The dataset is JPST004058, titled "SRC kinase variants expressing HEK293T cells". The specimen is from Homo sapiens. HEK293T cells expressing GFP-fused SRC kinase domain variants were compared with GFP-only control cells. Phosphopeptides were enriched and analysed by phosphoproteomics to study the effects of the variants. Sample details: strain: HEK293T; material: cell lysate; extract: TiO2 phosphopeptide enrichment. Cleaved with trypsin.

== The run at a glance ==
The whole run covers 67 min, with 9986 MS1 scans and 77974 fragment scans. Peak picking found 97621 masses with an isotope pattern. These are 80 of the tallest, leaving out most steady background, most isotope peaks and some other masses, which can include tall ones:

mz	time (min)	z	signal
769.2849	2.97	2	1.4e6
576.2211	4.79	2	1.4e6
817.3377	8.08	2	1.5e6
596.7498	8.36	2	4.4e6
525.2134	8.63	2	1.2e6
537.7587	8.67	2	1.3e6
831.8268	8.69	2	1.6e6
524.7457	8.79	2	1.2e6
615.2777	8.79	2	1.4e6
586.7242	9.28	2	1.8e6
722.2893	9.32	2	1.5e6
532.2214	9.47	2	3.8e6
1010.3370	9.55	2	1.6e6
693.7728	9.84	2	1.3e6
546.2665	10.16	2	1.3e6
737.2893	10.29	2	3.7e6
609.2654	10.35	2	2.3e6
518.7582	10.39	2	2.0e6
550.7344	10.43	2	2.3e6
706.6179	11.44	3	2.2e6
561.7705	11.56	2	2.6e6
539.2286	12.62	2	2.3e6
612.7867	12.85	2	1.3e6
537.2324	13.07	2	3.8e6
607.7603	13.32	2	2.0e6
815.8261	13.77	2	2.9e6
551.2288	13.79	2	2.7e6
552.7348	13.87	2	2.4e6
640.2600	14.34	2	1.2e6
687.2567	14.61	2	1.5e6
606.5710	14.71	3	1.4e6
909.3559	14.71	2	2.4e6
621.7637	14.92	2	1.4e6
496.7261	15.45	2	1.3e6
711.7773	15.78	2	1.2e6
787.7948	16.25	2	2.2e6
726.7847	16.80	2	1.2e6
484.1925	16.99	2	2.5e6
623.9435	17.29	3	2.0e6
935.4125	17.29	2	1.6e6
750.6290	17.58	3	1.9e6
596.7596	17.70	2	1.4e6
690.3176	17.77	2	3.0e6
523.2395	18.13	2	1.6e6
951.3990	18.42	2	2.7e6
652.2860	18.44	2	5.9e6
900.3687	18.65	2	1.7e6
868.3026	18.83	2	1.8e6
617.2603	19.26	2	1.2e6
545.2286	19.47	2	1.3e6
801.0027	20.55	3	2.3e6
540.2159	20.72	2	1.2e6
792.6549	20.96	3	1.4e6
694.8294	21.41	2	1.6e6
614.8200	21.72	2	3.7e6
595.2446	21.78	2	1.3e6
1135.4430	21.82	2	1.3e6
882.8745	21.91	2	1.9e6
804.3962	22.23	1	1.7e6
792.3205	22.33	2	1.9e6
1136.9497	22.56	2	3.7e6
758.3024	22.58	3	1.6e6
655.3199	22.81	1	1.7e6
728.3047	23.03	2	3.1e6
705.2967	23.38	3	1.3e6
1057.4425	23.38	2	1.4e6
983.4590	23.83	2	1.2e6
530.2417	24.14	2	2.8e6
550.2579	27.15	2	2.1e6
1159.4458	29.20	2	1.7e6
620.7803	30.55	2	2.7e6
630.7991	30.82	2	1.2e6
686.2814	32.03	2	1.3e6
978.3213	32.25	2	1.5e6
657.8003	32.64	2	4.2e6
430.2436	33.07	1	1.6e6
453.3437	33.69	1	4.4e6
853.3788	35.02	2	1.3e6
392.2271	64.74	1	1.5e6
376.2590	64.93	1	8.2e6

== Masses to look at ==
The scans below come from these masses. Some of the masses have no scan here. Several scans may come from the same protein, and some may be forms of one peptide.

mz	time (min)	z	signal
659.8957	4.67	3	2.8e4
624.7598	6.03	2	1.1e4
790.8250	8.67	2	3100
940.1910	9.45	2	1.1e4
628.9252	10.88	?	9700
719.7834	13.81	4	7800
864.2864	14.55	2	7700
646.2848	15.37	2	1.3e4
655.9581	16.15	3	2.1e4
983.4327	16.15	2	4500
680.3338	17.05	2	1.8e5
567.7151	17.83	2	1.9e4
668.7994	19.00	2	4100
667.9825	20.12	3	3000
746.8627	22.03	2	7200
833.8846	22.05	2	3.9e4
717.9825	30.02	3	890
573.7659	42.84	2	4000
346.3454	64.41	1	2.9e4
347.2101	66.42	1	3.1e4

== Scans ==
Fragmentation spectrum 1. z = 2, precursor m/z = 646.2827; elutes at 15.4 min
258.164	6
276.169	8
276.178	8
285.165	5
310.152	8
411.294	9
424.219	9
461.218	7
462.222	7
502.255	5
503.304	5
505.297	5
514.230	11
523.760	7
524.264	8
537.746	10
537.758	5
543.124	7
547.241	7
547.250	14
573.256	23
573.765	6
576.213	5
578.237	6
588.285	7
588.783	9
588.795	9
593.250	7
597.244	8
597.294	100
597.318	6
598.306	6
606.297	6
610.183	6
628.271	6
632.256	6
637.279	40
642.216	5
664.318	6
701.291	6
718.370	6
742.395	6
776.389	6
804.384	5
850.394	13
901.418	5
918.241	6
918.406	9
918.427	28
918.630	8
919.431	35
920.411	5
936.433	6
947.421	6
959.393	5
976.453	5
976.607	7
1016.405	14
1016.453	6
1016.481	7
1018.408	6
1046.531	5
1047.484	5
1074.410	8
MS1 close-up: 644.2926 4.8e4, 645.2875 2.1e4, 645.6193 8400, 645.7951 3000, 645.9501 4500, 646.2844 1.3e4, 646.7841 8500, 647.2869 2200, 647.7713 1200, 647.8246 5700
Fragment ions: y10 at 1016.41, b2 at 276.17, b9 at 959.39, b10 at 1074.41, y10-H3PO4 at 918.41, y11-H3PO4 at 1046.53, y11-H3PO4++ at 523.76, b2-H2O at 258.16, b5-H3PO4 at 547.25, b8-H3PO4 at 804.38, b10-H3PO4 at 976.45, b11-H3PO4 at 1047.48, parent-H3PO4++ at 597.29, parent-H2O++ at 637.28, y11-H3PO4++ 13C at 524.26
Likeliest peptide: FKSDS(+79.97)GSLGDAK (confidence 40%); else FKS(+79.97)DSGSLGDAK (confidence 35%); else FKSDSGS(+79.97)LGDAK (confidence 20%)
Protein: Rho GTPase-activating protein 21 (ARHGAP21, Q5T5U3)

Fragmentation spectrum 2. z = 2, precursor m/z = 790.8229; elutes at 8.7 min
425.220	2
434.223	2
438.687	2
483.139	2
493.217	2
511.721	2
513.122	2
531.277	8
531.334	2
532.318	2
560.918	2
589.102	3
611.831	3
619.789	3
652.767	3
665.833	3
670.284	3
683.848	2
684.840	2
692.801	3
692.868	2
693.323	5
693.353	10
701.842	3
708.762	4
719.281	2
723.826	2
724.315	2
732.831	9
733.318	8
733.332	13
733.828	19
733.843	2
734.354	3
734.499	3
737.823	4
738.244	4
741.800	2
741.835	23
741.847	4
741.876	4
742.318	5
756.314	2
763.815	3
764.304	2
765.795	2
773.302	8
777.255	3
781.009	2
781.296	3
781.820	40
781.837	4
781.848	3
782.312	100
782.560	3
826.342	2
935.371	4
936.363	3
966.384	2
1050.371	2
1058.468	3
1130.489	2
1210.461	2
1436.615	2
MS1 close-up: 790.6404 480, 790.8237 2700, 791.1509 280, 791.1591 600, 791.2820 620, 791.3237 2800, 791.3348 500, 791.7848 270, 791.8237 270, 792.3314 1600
Fragment ions: y4 at 434.22, y5 at 531.28, b7 at 826.34, b9 at 1050.37, b4-H3PO4 at 425.22, b13-H2O++ at 708.76, parent-H3PO4++ at 741.84, parent-H2O++ at 781.82, parent-NH3++ at 782.31
Likeliest peptide: QRS(+79.97)ATTTGS(+79.97)PGTEK (confidence 60%); else QRSAT(+79.97)TTGS(+79.97)PGTEK (confidence 15%); else QRSATT(+79.97)TGS(+79.97)PGTEK (confidence 5%); else something unlisted (confidence 20%)
Protein: Ral GTPase-activating protein subunit alpha-1 (RALGAPA1, Q6GYQ0), if the peptide is right

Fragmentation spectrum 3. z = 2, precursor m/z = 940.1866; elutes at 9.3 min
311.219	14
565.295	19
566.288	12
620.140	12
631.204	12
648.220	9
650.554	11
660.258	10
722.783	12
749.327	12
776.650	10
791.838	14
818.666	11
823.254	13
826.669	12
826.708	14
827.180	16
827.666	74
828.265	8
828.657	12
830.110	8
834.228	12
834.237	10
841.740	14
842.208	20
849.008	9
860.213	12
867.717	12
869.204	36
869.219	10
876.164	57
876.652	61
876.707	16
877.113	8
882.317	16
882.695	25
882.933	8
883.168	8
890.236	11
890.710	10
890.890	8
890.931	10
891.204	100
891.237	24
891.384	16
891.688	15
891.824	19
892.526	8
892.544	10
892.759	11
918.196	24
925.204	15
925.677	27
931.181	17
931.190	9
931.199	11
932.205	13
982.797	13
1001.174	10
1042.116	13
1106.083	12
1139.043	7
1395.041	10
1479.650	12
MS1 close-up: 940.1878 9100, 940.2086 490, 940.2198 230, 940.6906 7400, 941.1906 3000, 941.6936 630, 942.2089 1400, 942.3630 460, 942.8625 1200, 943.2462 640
Fragment ions: none made
Likeliest peptide: unassigned

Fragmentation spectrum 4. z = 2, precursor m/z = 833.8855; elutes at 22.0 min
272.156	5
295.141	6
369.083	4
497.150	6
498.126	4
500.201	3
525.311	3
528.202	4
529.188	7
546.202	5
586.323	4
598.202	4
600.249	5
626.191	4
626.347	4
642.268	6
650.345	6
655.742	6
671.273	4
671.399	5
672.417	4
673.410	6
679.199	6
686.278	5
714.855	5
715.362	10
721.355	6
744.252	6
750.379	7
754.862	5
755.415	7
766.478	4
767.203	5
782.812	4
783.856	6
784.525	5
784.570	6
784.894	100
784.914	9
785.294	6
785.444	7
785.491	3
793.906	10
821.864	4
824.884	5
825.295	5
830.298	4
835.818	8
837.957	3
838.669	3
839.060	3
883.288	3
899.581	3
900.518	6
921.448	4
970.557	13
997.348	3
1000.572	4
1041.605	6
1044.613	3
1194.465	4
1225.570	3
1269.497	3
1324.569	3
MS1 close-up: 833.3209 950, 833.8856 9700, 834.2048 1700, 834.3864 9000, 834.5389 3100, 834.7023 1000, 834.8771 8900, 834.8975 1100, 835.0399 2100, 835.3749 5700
Fragment ions: y6 at 671.40, y9 at 970.56, y10 at 1041.61, y12++ at 650.35, y13++ at 714.86, y14++ at 750.38, b8 at 883.29, b11 at 1194.47, y7-H2O at 766.48, b5-H3PO4 at 528.20, b6-H2O at 679.20, b8-H3PO4 at 785.29, parent-H3PO4++ at 784.89, parent-H2O++ at 824.88
Likeliest peptide: S(+79.97)AEEEAADLPTKPTK (confidence 99%)
Protein: PEST proteolytic signal-containing nuclear protein (PCNP, Q8WW12)

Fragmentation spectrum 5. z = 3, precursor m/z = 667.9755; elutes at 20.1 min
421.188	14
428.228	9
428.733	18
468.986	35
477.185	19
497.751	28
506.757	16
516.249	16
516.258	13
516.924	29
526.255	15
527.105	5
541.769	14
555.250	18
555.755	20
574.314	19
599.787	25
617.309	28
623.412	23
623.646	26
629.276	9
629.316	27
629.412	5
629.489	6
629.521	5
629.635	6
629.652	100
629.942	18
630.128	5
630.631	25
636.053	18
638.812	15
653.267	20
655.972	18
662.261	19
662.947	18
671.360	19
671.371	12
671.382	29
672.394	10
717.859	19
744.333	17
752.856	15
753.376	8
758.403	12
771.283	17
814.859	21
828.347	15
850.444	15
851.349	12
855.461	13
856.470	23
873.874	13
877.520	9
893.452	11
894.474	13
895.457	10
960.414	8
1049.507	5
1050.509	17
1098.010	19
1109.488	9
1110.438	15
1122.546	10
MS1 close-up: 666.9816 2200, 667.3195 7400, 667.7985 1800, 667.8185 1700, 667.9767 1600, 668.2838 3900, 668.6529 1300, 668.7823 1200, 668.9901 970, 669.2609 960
Fragment ions: y6 at 574.31, y7 at 671.37, y8 at 758.40, y9 at 855.46, y9++ at 428.23, y11 at 1109.49, y11++ at 555.25, y17++ at 873.87, b8 at 893.45, b10-H3PO4 at 1049.51, b12-H3PO4++ at 617.31, y11++ 13C at 555.76
Likeliest peptide: VRQPEGPESS(+79.97)PSPAGAVEK (confidence 65%); else VRQPEGPES(+79.97)SPSPAGAVEK (confidence 25%)
Protein: Killer cell lectin-like receptor subfamily G member 2 (KLRG2, A4D1S0)

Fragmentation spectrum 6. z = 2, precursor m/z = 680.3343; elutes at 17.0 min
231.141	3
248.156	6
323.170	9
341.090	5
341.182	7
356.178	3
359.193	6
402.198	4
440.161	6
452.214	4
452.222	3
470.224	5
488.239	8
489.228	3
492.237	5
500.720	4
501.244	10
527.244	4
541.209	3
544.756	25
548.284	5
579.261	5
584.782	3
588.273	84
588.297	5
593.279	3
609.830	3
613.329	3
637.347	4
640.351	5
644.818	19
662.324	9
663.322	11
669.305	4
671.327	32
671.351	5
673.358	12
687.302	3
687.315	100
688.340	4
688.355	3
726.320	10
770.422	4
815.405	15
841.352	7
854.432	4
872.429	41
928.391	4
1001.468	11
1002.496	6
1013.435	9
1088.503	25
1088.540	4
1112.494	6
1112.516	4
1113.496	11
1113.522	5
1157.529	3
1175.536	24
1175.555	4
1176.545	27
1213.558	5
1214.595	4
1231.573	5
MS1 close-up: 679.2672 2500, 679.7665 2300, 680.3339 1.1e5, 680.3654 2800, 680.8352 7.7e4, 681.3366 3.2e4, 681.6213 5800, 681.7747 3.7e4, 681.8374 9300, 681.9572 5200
Fragment ions: y2 at 248.16, y5 at 687.32, y6 at 815.41, y7 at 872.43, y8 at 1001.47, y8++ at 501.24, y9 at 1088.50, y9++ at 544.76, y10 at 1175.54, y10++ at 588.27, y11++ at 644.82, b4 at 359.19, b5 at 488.24, b7 at 673.36, b9 at 1013.44, b10 at 1112.49, b11 at 1213.56, y5-H2O at 669.31, y7-H2O at 854.43, y8-H2O++ at 492.24, y10-H2O at 1157.53, y10-H2O++ at 579.26, b4-H2O at 341.18, b5-H2O at 470.22, b6-H2O at 527.24, parent-H2O++ at 671.33, PY(+79.97) internal at 341.09, SEGK internal at 402.20, PY(+79.97)V internal at 440.16, PY(+79.97)VT internal at 541.21, y10 13C at 1176.55
Likeliest peptide: ALSSEGKPY(+79.97)VTK (confidence 99%)
Protein: Spectrin alpha chain, non-erythrocytic 1 (SPTAN1, Q13813)

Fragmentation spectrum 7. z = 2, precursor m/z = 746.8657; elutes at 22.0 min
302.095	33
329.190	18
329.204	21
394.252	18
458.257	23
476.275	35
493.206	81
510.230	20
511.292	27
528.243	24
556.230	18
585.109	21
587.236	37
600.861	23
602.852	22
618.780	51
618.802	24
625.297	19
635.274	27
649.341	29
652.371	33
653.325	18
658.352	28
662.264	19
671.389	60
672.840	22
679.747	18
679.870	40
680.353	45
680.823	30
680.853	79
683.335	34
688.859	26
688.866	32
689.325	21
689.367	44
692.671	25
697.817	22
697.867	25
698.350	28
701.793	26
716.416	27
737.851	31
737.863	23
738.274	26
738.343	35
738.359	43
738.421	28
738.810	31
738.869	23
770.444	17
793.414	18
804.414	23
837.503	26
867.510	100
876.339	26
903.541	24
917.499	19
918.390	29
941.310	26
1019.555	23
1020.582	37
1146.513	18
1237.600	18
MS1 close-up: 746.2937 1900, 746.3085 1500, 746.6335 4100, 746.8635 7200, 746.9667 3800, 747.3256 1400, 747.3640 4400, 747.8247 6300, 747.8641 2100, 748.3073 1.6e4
Fragment ions: y3 at 329.19, y6 at 671.39, y7 at 770.44, y8 at 867.51, y11++ at 618.80, y9-NH3++ at 476.28, b5-H3PO4 at 528.24, b6-H3PO4 at 625.30, b8-NH3 at 918.39, b10-H2O at 1146.51, parent-H3PO4++ at 697.87, parent-H2O++ at 737.85, parent-NH3++ at 738.34
Likeliest peptide: QQTS(+79.97)TPVLTQPGR (confidence 60%); else QQTST(+79.97)PVLTQPGR (confidence 15%); else QQT(+79.97)STPVLTQPGR (confidence 10%)
Protein: Rho GTPase-activating protein 21 (ARHGAP21, Q5T5U3)

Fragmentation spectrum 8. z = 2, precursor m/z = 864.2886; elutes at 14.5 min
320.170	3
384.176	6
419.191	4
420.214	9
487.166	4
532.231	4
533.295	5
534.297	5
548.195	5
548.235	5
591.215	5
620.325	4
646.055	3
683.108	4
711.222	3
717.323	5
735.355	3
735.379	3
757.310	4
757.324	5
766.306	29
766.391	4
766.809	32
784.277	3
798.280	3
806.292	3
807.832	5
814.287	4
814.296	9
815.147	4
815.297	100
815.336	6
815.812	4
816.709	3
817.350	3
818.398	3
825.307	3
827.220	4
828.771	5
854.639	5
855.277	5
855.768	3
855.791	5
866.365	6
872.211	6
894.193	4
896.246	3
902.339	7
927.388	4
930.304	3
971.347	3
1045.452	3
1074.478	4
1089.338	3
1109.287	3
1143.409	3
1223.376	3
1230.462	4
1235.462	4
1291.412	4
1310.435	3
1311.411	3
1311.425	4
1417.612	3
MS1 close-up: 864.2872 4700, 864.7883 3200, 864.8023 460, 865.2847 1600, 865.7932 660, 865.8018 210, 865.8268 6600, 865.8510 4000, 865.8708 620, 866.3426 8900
Fragment ions: none made
Likeliest peptide: unassigned

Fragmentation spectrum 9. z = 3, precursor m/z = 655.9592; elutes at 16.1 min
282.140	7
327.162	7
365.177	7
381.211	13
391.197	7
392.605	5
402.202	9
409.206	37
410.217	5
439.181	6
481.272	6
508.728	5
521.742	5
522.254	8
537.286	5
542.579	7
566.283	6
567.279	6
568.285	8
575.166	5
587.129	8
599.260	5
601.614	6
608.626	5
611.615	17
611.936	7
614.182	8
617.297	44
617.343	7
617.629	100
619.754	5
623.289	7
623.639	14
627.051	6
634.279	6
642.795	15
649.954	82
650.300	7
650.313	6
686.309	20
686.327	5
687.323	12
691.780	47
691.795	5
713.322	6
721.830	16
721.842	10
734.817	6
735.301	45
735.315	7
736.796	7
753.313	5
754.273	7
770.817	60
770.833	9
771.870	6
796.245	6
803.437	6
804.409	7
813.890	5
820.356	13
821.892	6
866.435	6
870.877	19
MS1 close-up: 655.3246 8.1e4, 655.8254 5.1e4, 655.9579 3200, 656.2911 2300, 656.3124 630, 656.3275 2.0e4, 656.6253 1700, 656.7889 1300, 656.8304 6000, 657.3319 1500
Fragment ions: y6++ at 402.20, y11++ at 691.78, y12++ at 735.30, y13++ at 770.82, y14++ at 820.36, y15++ at 870.88, b3 at 327.16, y11-H3PO4++ at 642.80, y12-H3PO4++ at 686.31, y13-H3PO4++ at 721.83, y15-H3PO4++ at 821.89, b4-NH3 at 409.21, b6-H2O at 566.28, b6-NH3 at 567.28, parent-H3PO4+++ at 623.29, parent-H2O+++ at 649.95
Likeliest peptide: QPTVASPAES(+79.97)DEENRQK (confidence 90%)
Protein: DNA-binding protein SATB1 (SATB1, Q01826)

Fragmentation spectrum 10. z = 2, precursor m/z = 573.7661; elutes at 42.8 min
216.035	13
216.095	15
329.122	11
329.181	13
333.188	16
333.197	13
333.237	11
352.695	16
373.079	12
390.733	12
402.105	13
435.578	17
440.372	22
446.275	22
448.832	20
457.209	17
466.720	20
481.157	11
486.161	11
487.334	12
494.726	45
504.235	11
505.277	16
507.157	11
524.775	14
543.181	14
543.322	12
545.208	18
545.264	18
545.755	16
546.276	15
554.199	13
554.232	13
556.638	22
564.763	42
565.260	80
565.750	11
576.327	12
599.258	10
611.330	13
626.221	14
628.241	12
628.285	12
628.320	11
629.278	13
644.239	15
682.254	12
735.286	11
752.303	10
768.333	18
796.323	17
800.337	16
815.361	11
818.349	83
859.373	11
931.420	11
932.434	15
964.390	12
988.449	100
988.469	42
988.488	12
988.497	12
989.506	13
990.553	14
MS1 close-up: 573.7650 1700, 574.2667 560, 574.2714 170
Fragment ions: y2 at 333.19, y3 at 446.28, y5 at 818.35, y6 at 931.42, y7 at 988.45, y7++ at 494.73, y8++ at 545.26, b3 at 216.10, b4 at 329.18, y5-H2O at 800.34, y6-H2O++ at 457.21, b5-H2O at 554.20, b7-H2O at 796.32, parent-H3PO4++ at 524.78, parent-H2O++ at 564.76, parent-NH3++ at 565.26, Y(+79.97)E internal at 373.08, LY(+79.97)E internal at 486.16, GLY(+79.97)E internal at 543.18
Likeliest peptide: GTGLY(+79.97)ELWK (confidence 99%)
Protein: Elongator complex protein 3 (ELP3, Q9H9T3)

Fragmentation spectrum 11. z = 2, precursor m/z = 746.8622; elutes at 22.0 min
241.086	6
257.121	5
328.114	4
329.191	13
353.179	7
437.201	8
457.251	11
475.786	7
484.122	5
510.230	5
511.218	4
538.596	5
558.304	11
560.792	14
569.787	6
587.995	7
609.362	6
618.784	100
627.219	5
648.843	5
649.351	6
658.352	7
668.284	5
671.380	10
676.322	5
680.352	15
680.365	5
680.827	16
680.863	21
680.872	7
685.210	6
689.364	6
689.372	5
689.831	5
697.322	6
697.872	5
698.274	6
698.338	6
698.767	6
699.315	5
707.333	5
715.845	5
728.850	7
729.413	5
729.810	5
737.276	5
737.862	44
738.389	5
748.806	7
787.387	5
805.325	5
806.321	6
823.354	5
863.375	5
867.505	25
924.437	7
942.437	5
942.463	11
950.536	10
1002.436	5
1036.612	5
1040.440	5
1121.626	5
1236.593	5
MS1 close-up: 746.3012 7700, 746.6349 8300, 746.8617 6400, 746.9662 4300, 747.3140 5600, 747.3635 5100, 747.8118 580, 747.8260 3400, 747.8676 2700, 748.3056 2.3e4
Fragment ions: y3 at 329.19, y4 at 457.25, y5 at 558.30, y6 at 671.38, y8 at 867.51, y11 at 1236.59, b2 at 257.12, y9-H3PO4 at 950.54, b7-NH3 at 805.33, parent-H3PO4++ at 697.87, parent-H2O++ at 737.86
Likeliest peptide: QQTST(+79.97)PVLTQPGR (confidence 90%); else QQTS(+79.97)TPVLTQPGR (confidence 5%)
Protein: Rho GTPase-activating protein 21 (ARHGAP21, Q5T5U3)

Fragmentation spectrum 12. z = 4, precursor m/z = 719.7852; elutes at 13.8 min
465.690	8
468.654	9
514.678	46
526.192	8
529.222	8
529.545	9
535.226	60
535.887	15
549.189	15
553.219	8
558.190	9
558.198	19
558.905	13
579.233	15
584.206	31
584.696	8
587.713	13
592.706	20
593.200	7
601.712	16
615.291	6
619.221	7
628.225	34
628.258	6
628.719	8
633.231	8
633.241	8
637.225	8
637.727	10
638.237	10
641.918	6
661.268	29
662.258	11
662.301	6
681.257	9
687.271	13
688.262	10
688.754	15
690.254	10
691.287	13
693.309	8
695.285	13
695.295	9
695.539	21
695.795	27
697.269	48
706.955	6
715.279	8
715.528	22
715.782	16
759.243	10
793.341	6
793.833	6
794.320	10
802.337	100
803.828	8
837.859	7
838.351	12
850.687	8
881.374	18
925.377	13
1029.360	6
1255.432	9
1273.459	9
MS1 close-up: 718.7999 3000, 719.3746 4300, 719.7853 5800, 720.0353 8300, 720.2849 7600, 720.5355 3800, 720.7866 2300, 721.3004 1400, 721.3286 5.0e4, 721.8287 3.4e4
Fragment ions: y5 at 615.29, y10++ at 633.23, y11++ at 697.27, y13++ at 802.34, y13+++ at 535.23, y14++ at 837.86, y14+++ at 558.91, y15++ at 881.37, y23++++ at 662.26, b6 at 759.24, b9++ at 514.68, b10++ at 558.19, b11++ at 601.71, b12 at 1273.46, b12++ at 637.23, y11-H2O++ at 688.26, y11-NH3++ at 688.75, y13-H2O++ at 793.34, y13-NH3++ at 793.83, b6-H3PO4 at 661.27, b9-H3PO4++ at 465.69, b10-H2O++ at 549.19, b11-H2O++ at 592.71, b12-H2O at 1255.43, b12-H2O++ at 628.23, b14-H3PO4++ at 693.31, parent-H3PO4++++ at 695.29, parent-H2O++++ at 715.28, parent-NH3++++ at 715.53, b12++ 13C at 637.73, parent-H3PO4++++ 13C at 695.54, parent-H3PO4++++ 13C2 at 695.80, parent-NH3++++ 13C at 715.78
Likeliest peptide: TEHSHS(+79.97)PGDSSAPIQNTDC(+57.02)C(+57.02)HSSER (confidence 50%); else TEHS(+79.97)HSPGDSSAPIQNTDC(+57.02)C(+57.02)HSSER (confidence 30%); else T(+79.97)EHSHSPGDSSAPIQNTDC(+57.02)C(+57.02)HSSER (confidence 5%)
Protein: Zinc finger protein Rlf (RLF, Q13129)

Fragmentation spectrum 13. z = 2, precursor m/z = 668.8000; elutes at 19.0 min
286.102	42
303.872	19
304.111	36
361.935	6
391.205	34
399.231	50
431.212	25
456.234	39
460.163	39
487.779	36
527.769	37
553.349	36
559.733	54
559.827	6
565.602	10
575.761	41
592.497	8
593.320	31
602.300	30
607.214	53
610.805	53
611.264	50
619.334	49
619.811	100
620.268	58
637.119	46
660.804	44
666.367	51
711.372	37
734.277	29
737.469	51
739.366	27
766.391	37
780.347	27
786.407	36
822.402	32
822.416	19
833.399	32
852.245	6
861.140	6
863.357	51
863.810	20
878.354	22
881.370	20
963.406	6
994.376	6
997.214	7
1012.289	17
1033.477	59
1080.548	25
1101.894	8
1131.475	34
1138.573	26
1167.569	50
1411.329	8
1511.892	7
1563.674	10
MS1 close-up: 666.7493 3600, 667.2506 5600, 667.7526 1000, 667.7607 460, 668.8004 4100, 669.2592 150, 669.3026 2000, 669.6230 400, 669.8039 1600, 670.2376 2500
Fragment ions: y4 at 456.23, y6 at 666.37, y9 at 1033.48, b3 at 304.11, b8 at 881.37, y8-H3PO4 at 822.42, y10-NH3 at 1131.48, b3-H2O at 286.10, b8-H2O at 863.36, parent-H3PO4++ at 619.81
Likeliest peptide: TSDISS(+79.97)PIGSHR (confidence 85%); else TSDIS(+79.97)SPIGSHR (confidence 5%)
Protein: Zinc finger protein Rlf (RLF, Q13129)

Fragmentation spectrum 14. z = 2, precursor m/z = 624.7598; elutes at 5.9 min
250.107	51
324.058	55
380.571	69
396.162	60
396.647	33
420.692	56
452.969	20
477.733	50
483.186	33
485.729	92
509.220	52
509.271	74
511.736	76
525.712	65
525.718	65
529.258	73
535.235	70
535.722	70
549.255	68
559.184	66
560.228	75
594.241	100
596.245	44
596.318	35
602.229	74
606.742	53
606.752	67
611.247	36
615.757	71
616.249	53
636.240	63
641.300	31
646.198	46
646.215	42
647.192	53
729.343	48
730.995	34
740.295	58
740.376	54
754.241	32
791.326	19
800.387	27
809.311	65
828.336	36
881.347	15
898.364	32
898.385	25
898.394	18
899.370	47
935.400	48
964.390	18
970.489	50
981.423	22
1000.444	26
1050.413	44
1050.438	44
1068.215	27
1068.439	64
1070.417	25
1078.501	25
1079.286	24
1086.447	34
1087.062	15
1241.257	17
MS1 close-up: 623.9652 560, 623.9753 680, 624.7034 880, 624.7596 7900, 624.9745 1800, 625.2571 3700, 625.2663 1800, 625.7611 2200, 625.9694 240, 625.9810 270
Fragment ions: y3 at 250.11, y6 at 509.22, b5 at 596.25, b7 at 740.30, b9 at 898.36, b11 at 1086.45, y11-H3PO4 at 935.40, b6-NH3 at 636.24, b8-H3PO4 at 729.34, b8-H2O at 809.31, b9-H3PO4 at 800.39, b9-NH3 at 881.35, b11-H2O at 1068.44, parent-H2O++ at 615.76, parent-NH3++ at 616.25
Likeliest peptide: KSS(+79.97)VNGSSATSSG (confidence 55%); else KS(+79.97)SVNGSSATSSG (confidence 35%); else KSSVNGS(+79.97)SATSSG (confidence 5%)
Protein: Polycomb complex protein BMI-1 (BMI1, P35226)

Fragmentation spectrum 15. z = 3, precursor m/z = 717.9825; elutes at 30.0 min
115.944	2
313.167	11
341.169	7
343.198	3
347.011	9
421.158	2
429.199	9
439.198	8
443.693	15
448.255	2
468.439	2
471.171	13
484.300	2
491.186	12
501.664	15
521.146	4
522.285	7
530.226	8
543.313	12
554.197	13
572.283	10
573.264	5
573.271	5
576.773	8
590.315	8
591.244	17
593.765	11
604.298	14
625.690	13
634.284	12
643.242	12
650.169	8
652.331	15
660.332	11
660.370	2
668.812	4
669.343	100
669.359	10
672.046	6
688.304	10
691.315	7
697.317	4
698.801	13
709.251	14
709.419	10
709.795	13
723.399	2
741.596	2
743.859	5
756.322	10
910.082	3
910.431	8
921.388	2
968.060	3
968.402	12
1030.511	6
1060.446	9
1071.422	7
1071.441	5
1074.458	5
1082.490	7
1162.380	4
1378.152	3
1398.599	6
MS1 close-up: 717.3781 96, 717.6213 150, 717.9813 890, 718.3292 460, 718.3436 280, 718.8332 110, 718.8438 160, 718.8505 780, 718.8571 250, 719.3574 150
Fragment ions: y6 at 643.24, y7 at 756.32, y10 at 1071.44, y16++ at 921.39, b4 at 439.20, b8 at 968.40, b10++ at 576.77, b11++ at 634.28, b12++ at 698.80, y5-H2O at 554.20, y14-H3PO4++ at 743.86
Likeliest peptide: (-17.03)-QAQQERDELADEIANSS(+79.97)GK (confidence 50%); else (-17.03)-QAQQERDELADEIANS(+79.97)SGK (confidence 45%)
Protein: Myosin-9 (MYH9, P35579)

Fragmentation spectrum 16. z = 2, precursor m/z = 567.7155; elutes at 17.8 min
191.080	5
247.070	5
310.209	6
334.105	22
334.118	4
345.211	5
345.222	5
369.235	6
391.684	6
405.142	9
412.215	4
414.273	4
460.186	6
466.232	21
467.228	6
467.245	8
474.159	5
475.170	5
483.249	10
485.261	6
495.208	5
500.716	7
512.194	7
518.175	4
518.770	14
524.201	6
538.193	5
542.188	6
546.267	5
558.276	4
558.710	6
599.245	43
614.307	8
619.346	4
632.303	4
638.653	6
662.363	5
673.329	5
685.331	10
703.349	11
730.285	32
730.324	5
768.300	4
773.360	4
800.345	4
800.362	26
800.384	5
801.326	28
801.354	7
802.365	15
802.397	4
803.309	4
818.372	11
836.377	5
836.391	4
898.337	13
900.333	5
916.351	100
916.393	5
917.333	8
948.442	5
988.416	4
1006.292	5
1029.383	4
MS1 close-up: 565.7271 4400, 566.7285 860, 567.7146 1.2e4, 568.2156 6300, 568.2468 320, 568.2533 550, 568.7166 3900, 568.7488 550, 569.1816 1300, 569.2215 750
Fragment ions: y3 at 345.21, y5 at 599.25, y6 at 730.29, y7 at 801.33, y8 at 916.35, y9++ at 524.20, b3 at 334.11, b4 at 405.14, y6-H3PO4 at 632.30, y7-H3PO4 at 703.35, y8-H3PO4 at 818.37, y8-H2O at 898.34, y9-H2O at 1029.38, b5-H2O at 518.18, parent-H2O++ at 558.71
Likeliest peptide: SMDAMSS(+79.97)PTK (confidence 85%); else SMDAMS(+79.97)SPTK (confidence 10%)
Protein: Microtubule-actin cross-linking factor 1, isoforms 1/2/3/4/5 (MACF1, Q9UPN3)

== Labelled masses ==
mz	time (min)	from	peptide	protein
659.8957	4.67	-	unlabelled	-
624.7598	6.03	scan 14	KSS(+79.97)VNGSSATSSG (site uncertain)	BMI1
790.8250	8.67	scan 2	QRS(+79.97)ATTTGS(+79.97)PGTEK (uncertain)	RALGAPA1, if the peptide is right
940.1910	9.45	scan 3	unlabelled	-
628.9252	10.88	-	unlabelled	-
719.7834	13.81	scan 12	TEHSHS(+79.97)PGDSSAPIQNTDC(+57.02)C(+57.02)HSSER (site uncertain)	RLF
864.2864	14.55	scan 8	unlabelled	-
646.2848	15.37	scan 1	FKSDS(+79.97)GSLGDAK (site uncertain)	ARHGAP21
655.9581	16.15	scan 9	QPTVASPAES(+79.97)DEENRQK	SATB1
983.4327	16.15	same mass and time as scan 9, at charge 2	QPTVASPAES(+79.97)DEENRQK	SATB1
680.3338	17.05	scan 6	ALSSEGKPY(+79.97)VTK	SPTAN1
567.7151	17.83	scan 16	SMDAMSS(+79.97)PTK (site uncertain)	MACF1
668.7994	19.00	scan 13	TSDISS(+79.97)PIGSHR (site uncertain)	RLF
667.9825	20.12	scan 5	VRQPEGPESS(+79.97)PSPAGAVEK (site uncertain)	KLRG2
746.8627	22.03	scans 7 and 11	QQTST(+79.97)PVLTQPGR (site uncertain)	ARHGAP21
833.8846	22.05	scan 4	S(+79.97)AEEEAADLPTKPTK	PCNP
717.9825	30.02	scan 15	(-17.03)-QAQQERDELADEIANSS(+79.97)GK (site uncertain)	MYH9
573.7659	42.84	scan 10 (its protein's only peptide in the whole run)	GTGLY(+79.97)ELWK	ELP3 (rests on one peptide)
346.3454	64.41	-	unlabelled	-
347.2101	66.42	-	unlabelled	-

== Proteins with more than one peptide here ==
- Scans 1, 7 and 11: 2 peptides of Rho GTPase-activating protein 21 (ARHGAP21, Q5T5U3). These scans cover residues 230-242 and 1711-1722 of its 1958 residues.
- Scans 12 and 13: 2 peptides of Zinc finger protein Rlf (RLF, Q13129). These scans cover residues 1268-1279 and 1623-1647 of its 1914 residues.